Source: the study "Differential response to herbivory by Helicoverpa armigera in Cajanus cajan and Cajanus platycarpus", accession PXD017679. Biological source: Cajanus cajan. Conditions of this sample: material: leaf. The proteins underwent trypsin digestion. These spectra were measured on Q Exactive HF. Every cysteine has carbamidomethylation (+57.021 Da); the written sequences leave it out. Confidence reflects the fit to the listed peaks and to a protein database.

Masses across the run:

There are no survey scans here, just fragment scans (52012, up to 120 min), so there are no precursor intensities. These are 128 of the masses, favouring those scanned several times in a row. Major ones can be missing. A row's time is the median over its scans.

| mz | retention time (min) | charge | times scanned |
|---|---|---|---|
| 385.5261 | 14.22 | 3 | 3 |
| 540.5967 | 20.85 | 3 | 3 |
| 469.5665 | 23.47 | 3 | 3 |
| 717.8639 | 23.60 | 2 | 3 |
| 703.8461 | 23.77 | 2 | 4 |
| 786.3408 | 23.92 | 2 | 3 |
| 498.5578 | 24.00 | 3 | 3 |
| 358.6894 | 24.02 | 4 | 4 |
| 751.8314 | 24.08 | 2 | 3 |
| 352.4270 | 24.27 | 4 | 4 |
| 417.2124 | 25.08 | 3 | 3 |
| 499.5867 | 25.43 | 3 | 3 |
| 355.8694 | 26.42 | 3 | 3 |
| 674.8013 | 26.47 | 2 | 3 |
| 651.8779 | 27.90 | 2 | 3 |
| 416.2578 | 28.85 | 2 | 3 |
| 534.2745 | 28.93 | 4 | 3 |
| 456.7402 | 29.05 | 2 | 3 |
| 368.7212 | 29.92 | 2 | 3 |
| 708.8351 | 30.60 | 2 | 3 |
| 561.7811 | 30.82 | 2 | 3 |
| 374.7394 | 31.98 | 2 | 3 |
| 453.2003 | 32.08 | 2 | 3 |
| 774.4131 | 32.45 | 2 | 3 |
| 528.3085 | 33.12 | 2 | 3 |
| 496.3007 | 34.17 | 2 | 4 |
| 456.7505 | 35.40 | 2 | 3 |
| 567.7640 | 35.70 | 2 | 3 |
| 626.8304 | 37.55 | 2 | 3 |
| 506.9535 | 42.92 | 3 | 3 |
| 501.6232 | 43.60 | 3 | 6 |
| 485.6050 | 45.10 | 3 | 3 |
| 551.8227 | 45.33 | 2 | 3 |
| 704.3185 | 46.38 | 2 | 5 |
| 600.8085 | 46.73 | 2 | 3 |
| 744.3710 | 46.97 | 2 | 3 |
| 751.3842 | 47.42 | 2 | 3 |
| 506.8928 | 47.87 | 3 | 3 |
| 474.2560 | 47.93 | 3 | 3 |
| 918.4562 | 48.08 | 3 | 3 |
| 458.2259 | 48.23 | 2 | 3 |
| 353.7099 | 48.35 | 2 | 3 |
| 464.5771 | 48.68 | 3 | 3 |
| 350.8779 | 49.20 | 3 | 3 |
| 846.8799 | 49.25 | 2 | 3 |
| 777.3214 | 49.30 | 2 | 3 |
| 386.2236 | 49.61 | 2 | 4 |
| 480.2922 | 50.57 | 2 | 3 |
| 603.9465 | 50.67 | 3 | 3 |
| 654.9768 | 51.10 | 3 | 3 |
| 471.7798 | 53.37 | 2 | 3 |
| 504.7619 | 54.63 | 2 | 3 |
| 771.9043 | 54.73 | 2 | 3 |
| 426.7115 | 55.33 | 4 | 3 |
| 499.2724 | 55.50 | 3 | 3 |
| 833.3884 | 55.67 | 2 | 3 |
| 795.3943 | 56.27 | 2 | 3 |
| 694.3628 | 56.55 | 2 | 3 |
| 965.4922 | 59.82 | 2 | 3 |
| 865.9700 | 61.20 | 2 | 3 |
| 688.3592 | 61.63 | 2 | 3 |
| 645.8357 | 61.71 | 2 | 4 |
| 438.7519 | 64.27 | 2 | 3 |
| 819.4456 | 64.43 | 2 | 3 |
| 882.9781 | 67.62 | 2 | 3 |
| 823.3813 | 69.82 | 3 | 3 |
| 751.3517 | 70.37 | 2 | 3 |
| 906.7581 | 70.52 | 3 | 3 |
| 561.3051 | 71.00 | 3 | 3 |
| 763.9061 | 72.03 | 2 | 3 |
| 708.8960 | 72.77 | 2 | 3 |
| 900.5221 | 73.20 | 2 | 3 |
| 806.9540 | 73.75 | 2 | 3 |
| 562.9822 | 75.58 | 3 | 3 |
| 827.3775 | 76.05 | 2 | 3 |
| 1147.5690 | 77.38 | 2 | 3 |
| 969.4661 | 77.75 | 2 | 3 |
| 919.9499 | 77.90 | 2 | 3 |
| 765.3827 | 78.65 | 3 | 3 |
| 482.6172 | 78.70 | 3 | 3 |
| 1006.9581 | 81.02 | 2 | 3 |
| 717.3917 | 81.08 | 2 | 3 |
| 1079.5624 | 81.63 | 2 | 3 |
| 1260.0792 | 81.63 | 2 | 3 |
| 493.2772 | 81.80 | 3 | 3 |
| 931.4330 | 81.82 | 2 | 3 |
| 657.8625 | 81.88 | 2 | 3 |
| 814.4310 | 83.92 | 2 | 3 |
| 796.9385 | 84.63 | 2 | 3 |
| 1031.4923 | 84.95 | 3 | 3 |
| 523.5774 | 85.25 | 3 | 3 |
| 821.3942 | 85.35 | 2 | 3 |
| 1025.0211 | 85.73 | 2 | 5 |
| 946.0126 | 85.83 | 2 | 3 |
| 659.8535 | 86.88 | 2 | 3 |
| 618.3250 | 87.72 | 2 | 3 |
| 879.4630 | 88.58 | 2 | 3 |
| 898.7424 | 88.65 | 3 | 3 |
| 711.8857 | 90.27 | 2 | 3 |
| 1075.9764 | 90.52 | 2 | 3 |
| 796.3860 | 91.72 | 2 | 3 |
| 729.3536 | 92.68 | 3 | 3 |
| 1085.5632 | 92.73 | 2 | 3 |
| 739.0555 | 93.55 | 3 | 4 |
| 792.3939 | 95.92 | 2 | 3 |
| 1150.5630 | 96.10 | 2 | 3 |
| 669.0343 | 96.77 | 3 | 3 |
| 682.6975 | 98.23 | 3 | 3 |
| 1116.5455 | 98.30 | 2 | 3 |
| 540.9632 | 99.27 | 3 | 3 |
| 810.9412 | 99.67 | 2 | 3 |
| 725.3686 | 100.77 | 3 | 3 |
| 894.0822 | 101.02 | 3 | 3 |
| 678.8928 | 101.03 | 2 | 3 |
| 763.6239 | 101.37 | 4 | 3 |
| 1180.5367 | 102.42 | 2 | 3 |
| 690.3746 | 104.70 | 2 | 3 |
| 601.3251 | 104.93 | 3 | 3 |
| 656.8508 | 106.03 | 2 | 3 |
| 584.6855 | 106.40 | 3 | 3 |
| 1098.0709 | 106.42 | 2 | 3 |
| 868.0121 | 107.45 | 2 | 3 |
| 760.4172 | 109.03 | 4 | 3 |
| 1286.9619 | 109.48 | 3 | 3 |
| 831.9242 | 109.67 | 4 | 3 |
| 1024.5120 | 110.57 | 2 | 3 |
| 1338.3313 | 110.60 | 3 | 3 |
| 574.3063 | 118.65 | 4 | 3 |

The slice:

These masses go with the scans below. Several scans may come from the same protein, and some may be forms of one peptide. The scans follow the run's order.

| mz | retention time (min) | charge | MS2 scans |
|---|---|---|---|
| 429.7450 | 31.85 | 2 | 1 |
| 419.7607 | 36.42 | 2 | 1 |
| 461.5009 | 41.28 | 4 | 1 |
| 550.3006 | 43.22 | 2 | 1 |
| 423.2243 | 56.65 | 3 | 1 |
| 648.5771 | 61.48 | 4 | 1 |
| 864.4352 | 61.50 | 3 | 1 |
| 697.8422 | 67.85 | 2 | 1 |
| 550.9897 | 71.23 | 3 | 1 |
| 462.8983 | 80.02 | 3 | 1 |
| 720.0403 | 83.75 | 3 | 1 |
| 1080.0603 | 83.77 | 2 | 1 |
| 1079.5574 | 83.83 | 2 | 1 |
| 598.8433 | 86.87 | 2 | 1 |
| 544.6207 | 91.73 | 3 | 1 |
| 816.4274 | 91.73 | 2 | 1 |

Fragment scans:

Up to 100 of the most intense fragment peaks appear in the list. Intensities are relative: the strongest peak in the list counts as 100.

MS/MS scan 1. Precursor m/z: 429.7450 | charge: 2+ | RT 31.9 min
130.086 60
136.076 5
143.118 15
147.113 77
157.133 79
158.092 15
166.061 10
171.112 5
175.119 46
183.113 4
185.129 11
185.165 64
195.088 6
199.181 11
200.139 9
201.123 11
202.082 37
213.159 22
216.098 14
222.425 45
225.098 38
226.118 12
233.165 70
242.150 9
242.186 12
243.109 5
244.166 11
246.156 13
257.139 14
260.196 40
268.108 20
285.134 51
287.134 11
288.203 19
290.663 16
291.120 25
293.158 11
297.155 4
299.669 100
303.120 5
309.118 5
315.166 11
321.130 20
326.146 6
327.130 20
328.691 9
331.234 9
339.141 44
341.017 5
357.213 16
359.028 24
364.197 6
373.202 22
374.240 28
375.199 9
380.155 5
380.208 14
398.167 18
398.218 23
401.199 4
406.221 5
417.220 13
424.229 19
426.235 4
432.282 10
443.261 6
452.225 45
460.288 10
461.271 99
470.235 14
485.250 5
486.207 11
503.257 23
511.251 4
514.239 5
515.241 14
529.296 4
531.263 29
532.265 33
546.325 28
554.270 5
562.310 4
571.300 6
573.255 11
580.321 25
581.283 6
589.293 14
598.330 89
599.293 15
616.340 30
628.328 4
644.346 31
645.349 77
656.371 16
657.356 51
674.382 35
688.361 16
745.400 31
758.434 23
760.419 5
Top candidate: LFHSNLK [0.95]
From: fructokinase (KK1_037348, A0A151RF89)
Peak assignments:
mz,ion
130.086,y1-NH3
147.113,y1
233.165,a2
242.186,y2-H2O
260.196,y2
290.663,y5-H2O^2
297.155,int SNL-H2O
299.669,y5^2
315.166,int SNL
321.130,int HSN-H2O
339.141,int HSN
357.213,y3-NH3
364.197,y6-H2O^2
373.202,y6^2
374.240,y3
380.208,b3-H2O
398.218,b3
443.261,y4-H2O
452.225,int HSNL
461.271,y4
485.250,b4
486.207,int FHSN
571.300,a5
580.321,y5-H2O
581.283,b5-H2O
598.330,y5
599.293,b5
745.400,y6

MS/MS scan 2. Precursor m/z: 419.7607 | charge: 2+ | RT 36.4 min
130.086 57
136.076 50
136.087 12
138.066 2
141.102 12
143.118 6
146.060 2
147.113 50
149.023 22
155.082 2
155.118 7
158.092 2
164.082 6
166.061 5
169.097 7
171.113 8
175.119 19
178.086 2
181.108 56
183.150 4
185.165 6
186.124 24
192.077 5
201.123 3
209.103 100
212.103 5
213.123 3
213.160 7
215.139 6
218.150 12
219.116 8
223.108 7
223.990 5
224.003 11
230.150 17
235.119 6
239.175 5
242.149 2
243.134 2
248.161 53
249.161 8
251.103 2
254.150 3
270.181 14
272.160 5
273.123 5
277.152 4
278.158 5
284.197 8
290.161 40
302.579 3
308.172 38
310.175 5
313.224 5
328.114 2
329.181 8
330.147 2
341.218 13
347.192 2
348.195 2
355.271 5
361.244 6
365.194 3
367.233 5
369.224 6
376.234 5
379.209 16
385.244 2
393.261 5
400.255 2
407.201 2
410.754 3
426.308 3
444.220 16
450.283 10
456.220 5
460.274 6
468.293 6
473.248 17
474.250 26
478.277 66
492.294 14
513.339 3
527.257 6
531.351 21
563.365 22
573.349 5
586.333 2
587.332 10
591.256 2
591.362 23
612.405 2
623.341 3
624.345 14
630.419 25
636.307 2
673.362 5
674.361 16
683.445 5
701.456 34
Top candidate: HAVLGLTK [0.99]
From: Xanthoxin dehydrogenase (KK1_002751, A0A151SNU2)
Peak assignments:
mz,ion
130.086,y1-NH3
143.118,int AV-CO
147.113,y1
171.113,int AV
181.108,a2
185.165,int VL-CO
201.123,y4-NH3^2
209.103,b2
213.160,int VL
215.139,int LT
230.150,y2-H2O
248.161,y2
254.150,int GLT-H2O
270.181,int VLG
272.160,int GLT
284.197,int AVL
290.161,b3-H2O
308.172,b3
341.218,int AVLG
361.244,y3
385.244,int LGLT
400.255,y4-H2O
410.754,parent-H2O^2
450.283,a5
478.277,b5
513.339,y5-H2O
531.351,y5
563.365,a6
573.349,b6-H2O
591.362,b6
612.405,y6-H2O
630.419,y6
683.445,y7-H2O
701.456,y7

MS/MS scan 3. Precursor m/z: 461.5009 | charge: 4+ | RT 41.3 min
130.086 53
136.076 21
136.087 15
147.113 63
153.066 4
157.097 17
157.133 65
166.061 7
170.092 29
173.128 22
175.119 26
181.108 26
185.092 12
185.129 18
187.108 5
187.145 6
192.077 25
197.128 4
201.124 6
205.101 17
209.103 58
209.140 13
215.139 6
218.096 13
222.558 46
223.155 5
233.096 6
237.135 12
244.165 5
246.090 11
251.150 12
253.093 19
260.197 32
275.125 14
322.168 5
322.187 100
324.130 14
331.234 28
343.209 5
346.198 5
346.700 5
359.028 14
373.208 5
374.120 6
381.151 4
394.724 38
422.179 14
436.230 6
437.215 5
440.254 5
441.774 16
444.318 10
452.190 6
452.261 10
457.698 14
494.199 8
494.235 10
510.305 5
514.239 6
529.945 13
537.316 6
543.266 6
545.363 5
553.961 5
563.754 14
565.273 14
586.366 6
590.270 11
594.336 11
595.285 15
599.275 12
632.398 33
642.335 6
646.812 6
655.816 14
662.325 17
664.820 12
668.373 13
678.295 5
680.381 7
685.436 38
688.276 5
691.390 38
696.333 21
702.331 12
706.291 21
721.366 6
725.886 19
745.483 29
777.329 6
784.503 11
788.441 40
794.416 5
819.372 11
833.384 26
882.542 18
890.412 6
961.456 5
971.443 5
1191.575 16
Top candidate: no reliable match

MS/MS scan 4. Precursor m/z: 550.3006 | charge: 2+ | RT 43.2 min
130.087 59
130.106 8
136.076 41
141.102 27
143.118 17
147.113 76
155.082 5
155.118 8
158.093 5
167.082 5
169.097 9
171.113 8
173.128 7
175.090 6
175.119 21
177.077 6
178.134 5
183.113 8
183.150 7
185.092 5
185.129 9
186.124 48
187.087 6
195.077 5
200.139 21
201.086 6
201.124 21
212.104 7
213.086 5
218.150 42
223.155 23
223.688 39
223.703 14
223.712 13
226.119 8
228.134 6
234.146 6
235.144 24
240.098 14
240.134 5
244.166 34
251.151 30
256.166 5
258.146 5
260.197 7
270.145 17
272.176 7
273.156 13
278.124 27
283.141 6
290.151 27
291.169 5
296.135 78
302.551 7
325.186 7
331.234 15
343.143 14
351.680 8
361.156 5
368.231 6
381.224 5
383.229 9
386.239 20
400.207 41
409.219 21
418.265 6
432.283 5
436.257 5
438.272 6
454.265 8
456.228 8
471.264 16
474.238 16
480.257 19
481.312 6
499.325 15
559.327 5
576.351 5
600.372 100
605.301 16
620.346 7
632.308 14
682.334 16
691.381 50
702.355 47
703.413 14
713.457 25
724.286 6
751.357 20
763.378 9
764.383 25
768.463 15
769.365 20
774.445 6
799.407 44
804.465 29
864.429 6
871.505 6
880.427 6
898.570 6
Top candidate: SAHLAAMSIAK [0.99]
From: fructokinase (KK1_037348, A0A151RF89)
Peak assignments:
mz,ion
130.087,y1-NH3
147.113,y1
200.139,y2-H2O
201.124,y2-NH3
218.150,y2
256.166,int LAA
278.124,b3-H2O
296.135,b3
331.234,y3
361.156,int AAMS
381.224,a4
409.219,b4
418.265,y4
471.264,y9^2
480.257,b5
620.346,y6
682.334,b7
691.381,y7
751.357,b8-H2O
769.365,b8
804.465,y8

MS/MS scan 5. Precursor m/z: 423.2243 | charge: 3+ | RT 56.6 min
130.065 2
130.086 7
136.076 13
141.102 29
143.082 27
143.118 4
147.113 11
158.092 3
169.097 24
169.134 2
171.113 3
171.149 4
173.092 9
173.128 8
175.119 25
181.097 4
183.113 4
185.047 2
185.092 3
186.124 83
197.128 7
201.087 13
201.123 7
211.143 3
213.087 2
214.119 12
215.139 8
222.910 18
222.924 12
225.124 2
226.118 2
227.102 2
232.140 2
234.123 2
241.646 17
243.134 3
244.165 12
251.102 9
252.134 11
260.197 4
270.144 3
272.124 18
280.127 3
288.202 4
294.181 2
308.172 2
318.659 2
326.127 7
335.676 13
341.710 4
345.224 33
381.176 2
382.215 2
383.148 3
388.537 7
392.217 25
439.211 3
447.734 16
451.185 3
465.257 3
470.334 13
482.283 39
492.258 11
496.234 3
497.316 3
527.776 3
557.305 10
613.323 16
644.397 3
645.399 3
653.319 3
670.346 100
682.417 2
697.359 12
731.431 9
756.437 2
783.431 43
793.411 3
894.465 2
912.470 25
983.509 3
Top candidate: NVAAELGMHGIR [0.99]
From: Xanthoxin dehydrogenase (KK1_002751, A0A151SNU2)
Peak assignments:
mz,ion
143.082,int AA
143.118,int VA-CO
158.092,y1-NH3
171.113,int VA
173.092,int AE-CO
175.119,y1
186.124,a2
201.087,int AE
214.119,b2
215.139,int EL-CO
225.124,int EL-H2O
241.646,y4^2
243.134,int EL
272.124,int AAE
288.202,y2
308.172,int HGI
326.127,int GMH
335.676,y6^2
345.224,y3
383.148,int GMHG
392.217,y7^2
439.211,int LGMH
447.734,y8-H2O^2
465.257,y4-NH3
482.283,y4
492.258,y9^2
527.776,y10^2
613.323,y5
653.319,y6-NH3
670.346,y6
783.431,y7
894.465,y8-H2O
912.470,y8
983.509,y9

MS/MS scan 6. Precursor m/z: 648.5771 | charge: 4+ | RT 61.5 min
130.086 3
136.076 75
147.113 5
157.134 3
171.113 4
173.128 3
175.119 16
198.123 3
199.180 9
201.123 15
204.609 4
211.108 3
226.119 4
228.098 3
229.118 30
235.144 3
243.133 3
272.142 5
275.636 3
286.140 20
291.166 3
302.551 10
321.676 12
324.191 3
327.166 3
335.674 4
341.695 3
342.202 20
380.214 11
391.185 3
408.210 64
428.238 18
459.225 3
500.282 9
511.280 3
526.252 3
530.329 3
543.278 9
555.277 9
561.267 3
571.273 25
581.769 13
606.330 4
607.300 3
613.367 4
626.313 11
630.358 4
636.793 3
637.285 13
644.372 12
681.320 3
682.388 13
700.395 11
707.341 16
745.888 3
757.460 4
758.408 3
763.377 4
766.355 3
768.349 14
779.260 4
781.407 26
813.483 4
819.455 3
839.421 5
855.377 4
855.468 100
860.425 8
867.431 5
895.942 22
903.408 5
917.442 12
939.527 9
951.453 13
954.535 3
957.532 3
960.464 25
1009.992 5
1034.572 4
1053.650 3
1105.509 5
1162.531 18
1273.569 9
Top candidate: KNGSIISIGSVSSAQGGMGPHAYTGSK [0.99]
From: Xanthoxin dehydrogenase (KK1_002751, A0A151SNU2)
Peak assignments:
mz,ion
130.086,y1-NH3
136.076,immonium Y
147.113,y1
226.119,b2-NH3
291.166,y3
341.695,b7-H2O^2
459.225,y9^2
500.282,b5
555.277,y5
581.769,y12^2
613.367,b6
626.313,y6
636.793,y13-H2O^2
637.285,y13-NH3^2
681.320,y14^2
682.388,b7-H2O
700.395,b7
763.377,y7
768.349,y16^2
813.483,b8
860.425,y8
917.442,y9
939.527,b10-H2O
957.532,b10
1105.509,y11
1162.531,y12
1273.569,y13-NH3

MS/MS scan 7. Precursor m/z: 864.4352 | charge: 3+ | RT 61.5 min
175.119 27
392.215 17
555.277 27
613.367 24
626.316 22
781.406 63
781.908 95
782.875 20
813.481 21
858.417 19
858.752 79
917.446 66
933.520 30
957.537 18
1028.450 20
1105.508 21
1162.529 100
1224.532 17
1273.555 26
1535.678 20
Same neutral mass as scan 6, in a different charge state and at about the same time. Shared peaks include scan 6's b6, b8, b10, y5, y6, y9, y11 and y12.
Top candidate: KNGSIISIGSVSSAQGGMGPHAYTGSK [0.90]
From: Xanthoxin dehydrogenase (KK1_002751, A0A151SNU2)
Peak assignments:
mz,ion
392.215,y4
555.277,y5
613.367,b6
626.316,y6
813.481,b8
858.752,parent-NH3^3
917.446,y9
957.537,b10
1105.508,y11
1162.529,y12
1273.555,y13-NH3
1535.678,y16

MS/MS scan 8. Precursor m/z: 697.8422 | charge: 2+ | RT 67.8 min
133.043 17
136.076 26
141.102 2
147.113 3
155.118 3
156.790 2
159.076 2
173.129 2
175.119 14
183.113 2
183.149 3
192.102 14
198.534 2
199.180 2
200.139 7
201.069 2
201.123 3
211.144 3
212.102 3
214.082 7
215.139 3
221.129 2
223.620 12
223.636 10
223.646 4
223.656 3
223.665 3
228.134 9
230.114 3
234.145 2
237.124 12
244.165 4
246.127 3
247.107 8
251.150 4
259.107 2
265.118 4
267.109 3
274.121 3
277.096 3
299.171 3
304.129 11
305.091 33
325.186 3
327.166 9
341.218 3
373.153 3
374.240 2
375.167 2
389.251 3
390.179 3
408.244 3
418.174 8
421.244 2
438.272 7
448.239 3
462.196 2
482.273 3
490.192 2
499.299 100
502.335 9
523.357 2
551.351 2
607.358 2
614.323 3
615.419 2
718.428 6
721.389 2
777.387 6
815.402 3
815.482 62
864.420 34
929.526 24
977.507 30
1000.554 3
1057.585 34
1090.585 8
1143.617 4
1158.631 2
Top candidate: SGCILSYDPNLR [0.99]
From: fructokinase (KK1_037348, A0A151RF89)
Peak assignments:
mz,ion
133.043,immonium C(cam)
136.076,immonium Y
173.129,int LS-CO
175.119,y1
183.113,int LS-H2O
200.139,int NL-CO
201.123,int LS
212.102,int PN
228.134,int NL
246.127,int CI-CO
274.121,int CI
277.096,a3
305.091,b3
325.186,int PNL
390.179,a4
418.174,b4
482.273,y4-NH3
490.192,int YDPN
499.299,y4
614.323,y5
777.387,y6
864.420,y7
977.507,y8
1090.585,y9

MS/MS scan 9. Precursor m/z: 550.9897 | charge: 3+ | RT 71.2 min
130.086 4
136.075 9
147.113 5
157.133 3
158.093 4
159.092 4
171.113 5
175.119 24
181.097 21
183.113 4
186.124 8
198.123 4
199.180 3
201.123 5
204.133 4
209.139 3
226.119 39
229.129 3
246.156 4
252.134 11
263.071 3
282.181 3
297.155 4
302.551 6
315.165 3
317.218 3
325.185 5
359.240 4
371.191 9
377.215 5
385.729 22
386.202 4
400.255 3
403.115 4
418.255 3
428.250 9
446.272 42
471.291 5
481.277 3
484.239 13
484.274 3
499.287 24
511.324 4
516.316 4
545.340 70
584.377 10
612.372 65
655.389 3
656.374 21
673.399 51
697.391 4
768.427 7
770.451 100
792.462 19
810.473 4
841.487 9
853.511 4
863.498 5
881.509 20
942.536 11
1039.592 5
Top candidate: KGELAIPTAPQVSLAR [0.99]
From: Ferritin (KK1_018301, A0A151T9L1)
Peak assignments:
mz,ion
158.093,y1-NH3
175.119,y1
183.113,int SL-H2O
186.124,b2
198.123,int PQ-CO
201.123,int SL
226.119,int PQ
229.129,y2-NH3
246.156,y2
282.181,int AIP
297.155,b3-H2O
315.165,b3
325.185,int PQV
359.240,y3
371.191,int GELA
377.215,y7-NH3^2
385.729,y7^2
400.255,a4
428.250,b4
446.272,y4
471.291,a5
481.277,b5-H2O
499.287,b5
545.340,y5
584.377,a6
612.372,b6
655.389,y6-H2O
656.374,y6-NH3
673.399,y6
770.451,y7
792.462,b8-H2O
810.473,b8
841.487,y8
853.511,a9
863.498,b9-H2O
881.509,b9
942.536,y9
1039.592,y10

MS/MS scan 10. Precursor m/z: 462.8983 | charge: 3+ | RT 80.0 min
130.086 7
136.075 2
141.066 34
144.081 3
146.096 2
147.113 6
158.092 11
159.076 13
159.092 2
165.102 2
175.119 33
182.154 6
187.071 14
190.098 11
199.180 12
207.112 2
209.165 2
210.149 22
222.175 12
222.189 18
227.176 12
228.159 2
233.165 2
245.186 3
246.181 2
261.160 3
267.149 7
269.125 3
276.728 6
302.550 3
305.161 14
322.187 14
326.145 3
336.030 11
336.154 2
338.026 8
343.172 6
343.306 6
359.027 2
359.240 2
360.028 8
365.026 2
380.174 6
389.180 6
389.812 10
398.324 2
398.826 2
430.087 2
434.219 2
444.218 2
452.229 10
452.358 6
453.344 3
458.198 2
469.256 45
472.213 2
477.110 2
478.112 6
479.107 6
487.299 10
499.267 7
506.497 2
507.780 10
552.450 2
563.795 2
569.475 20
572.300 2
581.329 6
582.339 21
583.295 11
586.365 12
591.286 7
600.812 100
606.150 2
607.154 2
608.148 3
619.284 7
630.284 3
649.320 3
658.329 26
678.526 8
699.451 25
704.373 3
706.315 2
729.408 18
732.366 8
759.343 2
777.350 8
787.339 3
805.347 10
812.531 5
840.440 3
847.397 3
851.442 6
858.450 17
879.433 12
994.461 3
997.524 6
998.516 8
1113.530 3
Top candidate: ADGEREFLFFR [0.99]
From: fructokinase (KK1_037348, A0A151RF89)
Peak assignments:
mz,ion
158.092,y1-NH3
159.076,a2
175.119,y1
187.071,b2
233.165,int FL-CO
261.160,int FL
305.161,y2-NH3
322.187,y2
343.172,int GER
452.229,y3-NH3
458.198,int DGER
469.256,y3
472.213,int GERE
499.267,y7-NH3^2
507.780,y7^2
572.300,y8^2
582.339,y4
600.812,y9^2
649.320,y10-H2O^2
658.329,y10^2
729.408,y5
777.350,a7
787.339,b7-H2O
805.347,b7
840.440,y6-H2O
858.450,y6
997.524,y7-NH3

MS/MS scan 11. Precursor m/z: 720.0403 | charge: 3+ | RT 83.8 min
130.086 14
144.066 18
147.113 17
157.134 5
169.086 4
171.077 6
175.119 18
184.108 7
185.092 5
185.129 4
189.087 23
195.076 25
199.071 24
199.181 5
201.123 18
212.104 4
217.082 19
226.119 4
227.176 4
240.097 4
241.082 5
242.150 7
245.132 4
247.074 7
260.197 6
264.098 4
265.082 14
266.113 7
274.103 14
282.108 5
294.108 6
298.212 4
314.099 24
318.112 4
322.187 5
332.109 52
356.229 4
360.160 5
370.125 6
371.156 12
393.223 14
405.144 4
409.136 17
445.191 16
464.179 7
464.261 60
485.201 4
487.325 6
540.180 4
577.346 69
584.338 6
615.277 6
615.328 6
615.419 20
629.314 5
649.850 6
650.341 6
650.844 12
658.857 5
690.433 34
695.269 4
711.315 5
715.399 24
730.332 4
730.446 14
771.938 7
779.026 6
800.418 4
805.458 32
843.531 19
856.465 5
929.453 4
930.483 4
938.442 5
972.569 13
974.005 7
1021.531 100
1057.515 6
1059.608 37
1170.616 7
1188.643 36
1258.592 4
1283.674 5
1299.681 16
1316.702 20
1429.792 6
Top candidate: NPSADMLLQESELDKNILK [0.50] / NPSADMLLQESELDKNLIK [0.50]
From: fructokinase (KK1_037348, A0A151RF89)
Peak assignments, assuming the first:
mz,ion
130.086,y1-NH3
147.113,y1
184.108,a2
195.076,b2-NH3
212.104,b2
260.197,y2
274.103,int SAD
282.108,b3-NH3
318.112,int ADM
356.229,int KNI
360.160,int DML
371.156,int PSAD
405.144,int SADM
445.191,int SELD
485.201,b5
487.325,y4
615.277,int PSADML
615.419,y5
649.850,y11-H2O^2
650.341,y11-NH3^2
658.857,y11^2
711.315,b7-H2O
715.399,y12^2
730.446,y6
771.938,y13^2
843.531,y7
930.483,y16^2
972.569,y8
974.005,y17^2
1059.608,y9
1188.643,y10
1299.681,y11-NH3
1316.702,y11
1429.792,y12

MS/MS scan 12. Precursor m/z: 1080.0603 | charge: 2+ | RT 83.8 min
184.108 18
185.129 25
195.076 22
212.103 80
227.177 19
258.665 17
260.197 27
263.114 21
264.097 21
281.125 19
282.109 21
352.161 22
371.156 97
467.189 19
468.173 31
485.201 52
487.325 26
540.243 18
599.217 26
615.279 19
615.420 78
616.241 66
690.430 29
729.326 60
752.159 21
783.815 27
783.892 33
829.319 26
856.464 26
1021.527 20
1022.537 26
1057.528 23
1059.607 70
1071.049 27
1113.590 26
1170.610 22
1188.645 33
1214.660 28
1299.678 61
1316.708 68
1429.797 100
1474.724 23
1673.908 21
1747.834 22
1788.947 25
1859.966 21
Top candidate: NPSADMLLQESELDKNILK selected as M+1 [0.50] / NPSADMLLQESELDKNLIK selected as M+1 [0.50]
From: fructokinase (KK1_037348, A0A151RF89)
Peak assignments, assuming the first:
mz,ion
184.108,a2
195.076,b2-NH3
212.103,b2
227.177,int LL
260.197,y2
281.125,b3-H2O
282.109,b3-NH3
352.161,b4-H2O
371.156,int PSAD
467.189,b5-H2O
468.173,b5-NH3
485.201,b5
487.325,y4
599.217,b6-NH3
615.279,int PSADML
615.420,y5
616.241,b6
729.326,b7
1022.537,y18^2
1059.607,y9
1071.049,parent-NH3^2
1188.645,y10
1299.678,y11-NH3
1316.708,y11
1429.797,y12
1673.908,y14
1788.947,y15
1859.966,y16

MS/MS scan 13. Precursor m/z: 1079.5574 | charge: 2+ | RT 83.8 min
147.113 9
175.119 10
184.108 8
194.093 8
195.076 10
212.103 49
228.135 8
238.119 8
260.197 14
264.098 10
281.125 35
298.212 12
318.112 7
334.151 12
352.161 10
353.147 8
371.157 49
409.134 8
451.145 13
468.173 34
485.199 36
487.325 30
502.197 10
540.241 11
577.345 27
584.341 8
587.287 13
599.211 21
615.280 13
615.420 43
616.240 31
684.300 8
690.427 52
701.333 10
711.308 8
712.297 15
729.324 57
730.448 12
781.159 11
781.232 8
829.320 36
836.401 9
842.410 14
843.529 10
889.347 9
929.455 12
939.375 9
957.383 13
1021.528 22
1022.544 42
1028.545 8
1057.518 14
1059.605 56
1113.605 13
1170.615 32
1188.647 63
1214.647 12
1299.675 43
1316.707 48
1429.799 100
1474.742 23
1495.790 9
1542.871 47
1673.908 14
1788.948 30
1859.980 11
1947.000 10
Top candidate: NPSADMLLQESELDKNILK [0.50] / NPSADMLLQESELDKNLIK [0.50]
From: fructokinase (KK1_037348, A0A151RF89)
Peak assignments, assuming the first:
mz,ion
147.113,y1
184.108,a2
194.093,b2-H2O
195.076,b2-NH3
212.103,b2
228.135,int NI
260.197,y2
281.125,b3-H2O
318.112,int ADM
352.161,b4-H2O
353.147,b4-NH3
371.157,int PSAD
468.173,b5-NH3
485.199,b5
487.325,y4
502.197,int PSADM
599.211,b6-NH3
615.280,int PSADML
615.420,y5
616.240,b6
701.333,a7
711.308,b7-H2O
712.297,b7-NH3
729.324,b7
730.448,y6
836.401,b15^2
842.410,b8
843.529,y7
1022.544,y18^2
1059.605,y9
1188.647,y10
1299.675,y11-NH3
1316.707,y11
1429.799,y12
1542.871,y13
1673.908,y14
1788.948,y15
1859.980,y16
1947.000,y17

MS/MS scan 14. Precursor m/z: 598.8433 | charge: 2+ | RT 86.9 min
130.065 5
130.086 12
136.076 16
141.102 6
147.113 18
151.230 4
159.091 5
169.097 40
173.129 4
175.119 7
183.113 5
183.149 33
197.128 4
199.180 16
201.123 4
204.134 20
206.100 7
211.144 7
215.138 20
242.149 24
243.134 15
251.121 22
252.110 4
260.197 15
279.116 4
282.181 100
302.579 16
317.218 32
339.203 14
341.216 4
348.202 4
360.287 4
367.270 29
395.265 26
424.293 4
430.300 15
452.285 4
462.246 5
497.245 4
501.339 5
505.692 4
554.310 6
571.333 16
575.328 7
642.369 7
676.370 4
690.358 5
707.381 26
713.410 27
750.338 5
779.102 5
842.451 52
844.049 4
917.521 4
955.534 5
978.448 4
Top candidate: AGLIEAAPWIR [0.98]
From: Nucleobase-ascorbate transporter 6 (KK1_002507, A0A151SN55)
Peak assignments:
mz,ion
159.091,immonium W
175.119,y1
242.149,b3
554.310,y4-NH3
571.333,y4
642.369,y5
713.410,y6
842.451,y7
955.534,y8

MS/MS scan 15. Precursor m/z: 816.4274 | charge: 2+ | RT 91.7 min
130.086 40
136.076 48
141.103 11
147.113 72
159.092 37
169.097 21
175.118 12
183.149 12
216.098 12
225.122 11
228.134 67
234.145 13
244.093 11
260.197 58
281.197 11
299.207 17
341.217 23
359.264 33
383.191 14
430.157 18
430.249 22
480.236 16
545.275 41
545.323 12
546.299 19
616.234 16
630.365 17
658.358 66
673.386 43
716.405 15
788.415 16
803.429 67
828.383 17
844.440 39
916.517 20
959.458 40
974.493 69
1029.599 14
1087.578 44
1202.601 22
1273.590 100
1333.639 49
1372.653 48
Top candidate: KGIMDIWDQADVIK [0.99]
From: fructokinase (KK1_037348, A0A151RF89)
Peak assignments:
mz,ion
130.086,y1-NH3
147.113,y1
159.092,immonium W
169.097,b2-NH3
216.098,int DQ-CO
244.093,int DQ
260.197,y2
281.197,b3-H2O
299.207,b3
359.264,y3
430.157,int DQAD
430.249,b4
480.236,b8^2
545.275,b5
545.323,y5
630.365,a6
658.358,b6
673.386,y6
788.415,y7
844.440,b7
959.458,b8
974.493,y8
1087.578,y9
1202.601,y10
1273.590,b11
1333.639,y11
1372.653,b12

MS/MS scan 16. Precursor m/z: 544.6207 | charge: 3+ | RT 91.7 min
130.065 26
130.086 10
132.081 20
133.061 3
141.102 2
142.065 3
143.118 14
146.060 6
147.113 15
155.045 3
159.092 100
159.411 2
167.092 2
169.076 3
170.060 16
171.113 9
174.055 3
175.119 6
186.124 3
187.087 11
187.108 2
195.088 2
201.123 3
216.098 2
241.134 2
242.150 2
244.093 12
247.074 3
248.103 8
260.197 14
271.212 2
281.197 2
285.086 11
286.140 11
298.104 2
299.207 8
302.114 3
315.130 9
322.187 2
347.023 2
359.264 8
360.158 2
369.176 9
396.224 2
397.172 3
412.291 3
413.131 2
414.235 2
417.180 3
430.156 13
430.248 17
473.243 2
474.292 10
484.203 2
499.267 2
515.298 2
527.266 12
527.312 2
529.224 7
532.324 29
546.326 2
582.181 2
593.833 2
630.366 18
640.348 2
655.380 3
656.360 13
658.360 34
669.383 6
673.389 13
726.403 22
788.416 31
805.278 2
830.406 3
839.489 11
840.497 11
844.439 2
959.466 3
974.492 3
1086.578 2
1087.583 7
The same neutral mass as scan 15, in a different charge state and at about the same time. The peaks in common include that scan's b8, y1, y2, y3, y6, y7, y8 and y9.
Top candidate: KGIMDIWDQADVIK [0.99]
From: fructokinase (KK1_037348, A0A151RF89)
Peak assignments:
mz,ion
130.086,y1-NH3
141.102,b3-H2O^2
143.118,int GI-CO
147.113,y1
159.092,immonium W
171.113,int GI
186.124,b2
216.098,int DQ-CO
244.093,int DQ
247.074,int MD
260.197,y2
271.212,a3
281.197,b3-H2O
286.140,int ADV
299.207,b3
302.114,int WD
315.130,int DQA
359.264,y3
360.158,int IMD
417.180,int GIMD
430.156,int DQAD
430.248,b4
473.243,int IMDI
474.292,y4
527.266,b5-H2O
630.366,a6
640.348,b6-H2O
655.380,y6-H2O
656.360,y6-NH3
658.360,b6
673.389,y6
788.416,y7
844.439,b7
959.466,b8
974.492,y8
1087.583,y9

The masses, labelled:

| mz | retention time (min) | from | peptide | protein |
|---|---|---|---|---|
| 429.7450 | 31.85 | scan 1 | LFHSNLK | fructokinase (A0A151RF89) |
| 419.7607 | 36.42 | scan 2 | HAVLGLTK | Xanthoxin dehydrogenase (A0A151SNU2) |
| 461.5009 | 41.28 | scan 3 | unknown | - |
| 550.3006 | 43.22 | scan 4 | SAHLAAMSIAK | fructokinase (A0A151RF89) |
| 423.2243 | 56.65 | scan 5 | NVAAELGMHGIR | Xanthoxin dehydrogenase (A0A151SNU2) |
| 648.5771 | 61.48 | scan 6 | KNGSIISIGSVSSAQGGMGPHAYTGSK | Xanthoxin dehydrogenase (A0A151SNU2) |
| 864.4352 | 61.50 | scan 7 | KNGSIISIGSVSSAQGGMGPHAYTGSK | Xanthoxin dehydrogenase (A0A151SNU2) |
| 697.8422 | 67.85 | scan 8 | SGCILSYDPNLR | fructokinase (A0A151RF89) |
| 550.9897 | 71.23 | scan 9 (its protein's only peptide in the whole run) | KGELAIPTAPQVSLAR | Ferritin (A0A151T9L1) (rests on one peptide) |
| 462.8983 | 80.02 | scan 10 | ADGEREFLFFR | fructokinase (A0A151RF89) |
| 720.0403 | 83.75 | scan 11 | NPSADMLLQESELDKNILK (I or L uncertain) | fructokinase (A0A151RF89) |
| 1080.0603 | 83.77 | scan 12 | NPSADMLLQESELDKNILK selected as M+1 (I or L uncertain) | fructokinase (A0A151RF89) |
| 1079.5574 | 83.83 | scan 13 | NPSADMLLQESELDKNILK (I or L uncertain) | fructokinase (A0A151RF89) |
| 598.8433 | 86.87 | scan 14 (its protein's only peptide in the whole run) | AGLIEAAPWIR | Nucleobase-ascorbate transporter 6 (A0A151SN55) (rests on one peptide) |
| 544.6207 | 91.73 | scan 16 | KGIMDIWDQADVIK | fructokinase (A0A151RF89) |
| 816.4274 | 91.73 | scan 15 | KGIMDIWDQADVIK | fructokinase (A0A151RF89) |

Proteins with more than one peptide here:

- Scans 1, 4, 8, 10, 11, 12, 13, 15 and 16: 6 peptides of fructokinase (KK1_037348, A0A151RF89). These scans cover residues 88-117, 136-146, 148-159, 171-184 and 209-215 of its 315 residues.
- Scans 2, 5, 6 and 7: 3 peptides of Xanthoxin dehydrogenase (KK1_002751, A0A151SNU2). These scans cover residues 12-58 of its 147 residues.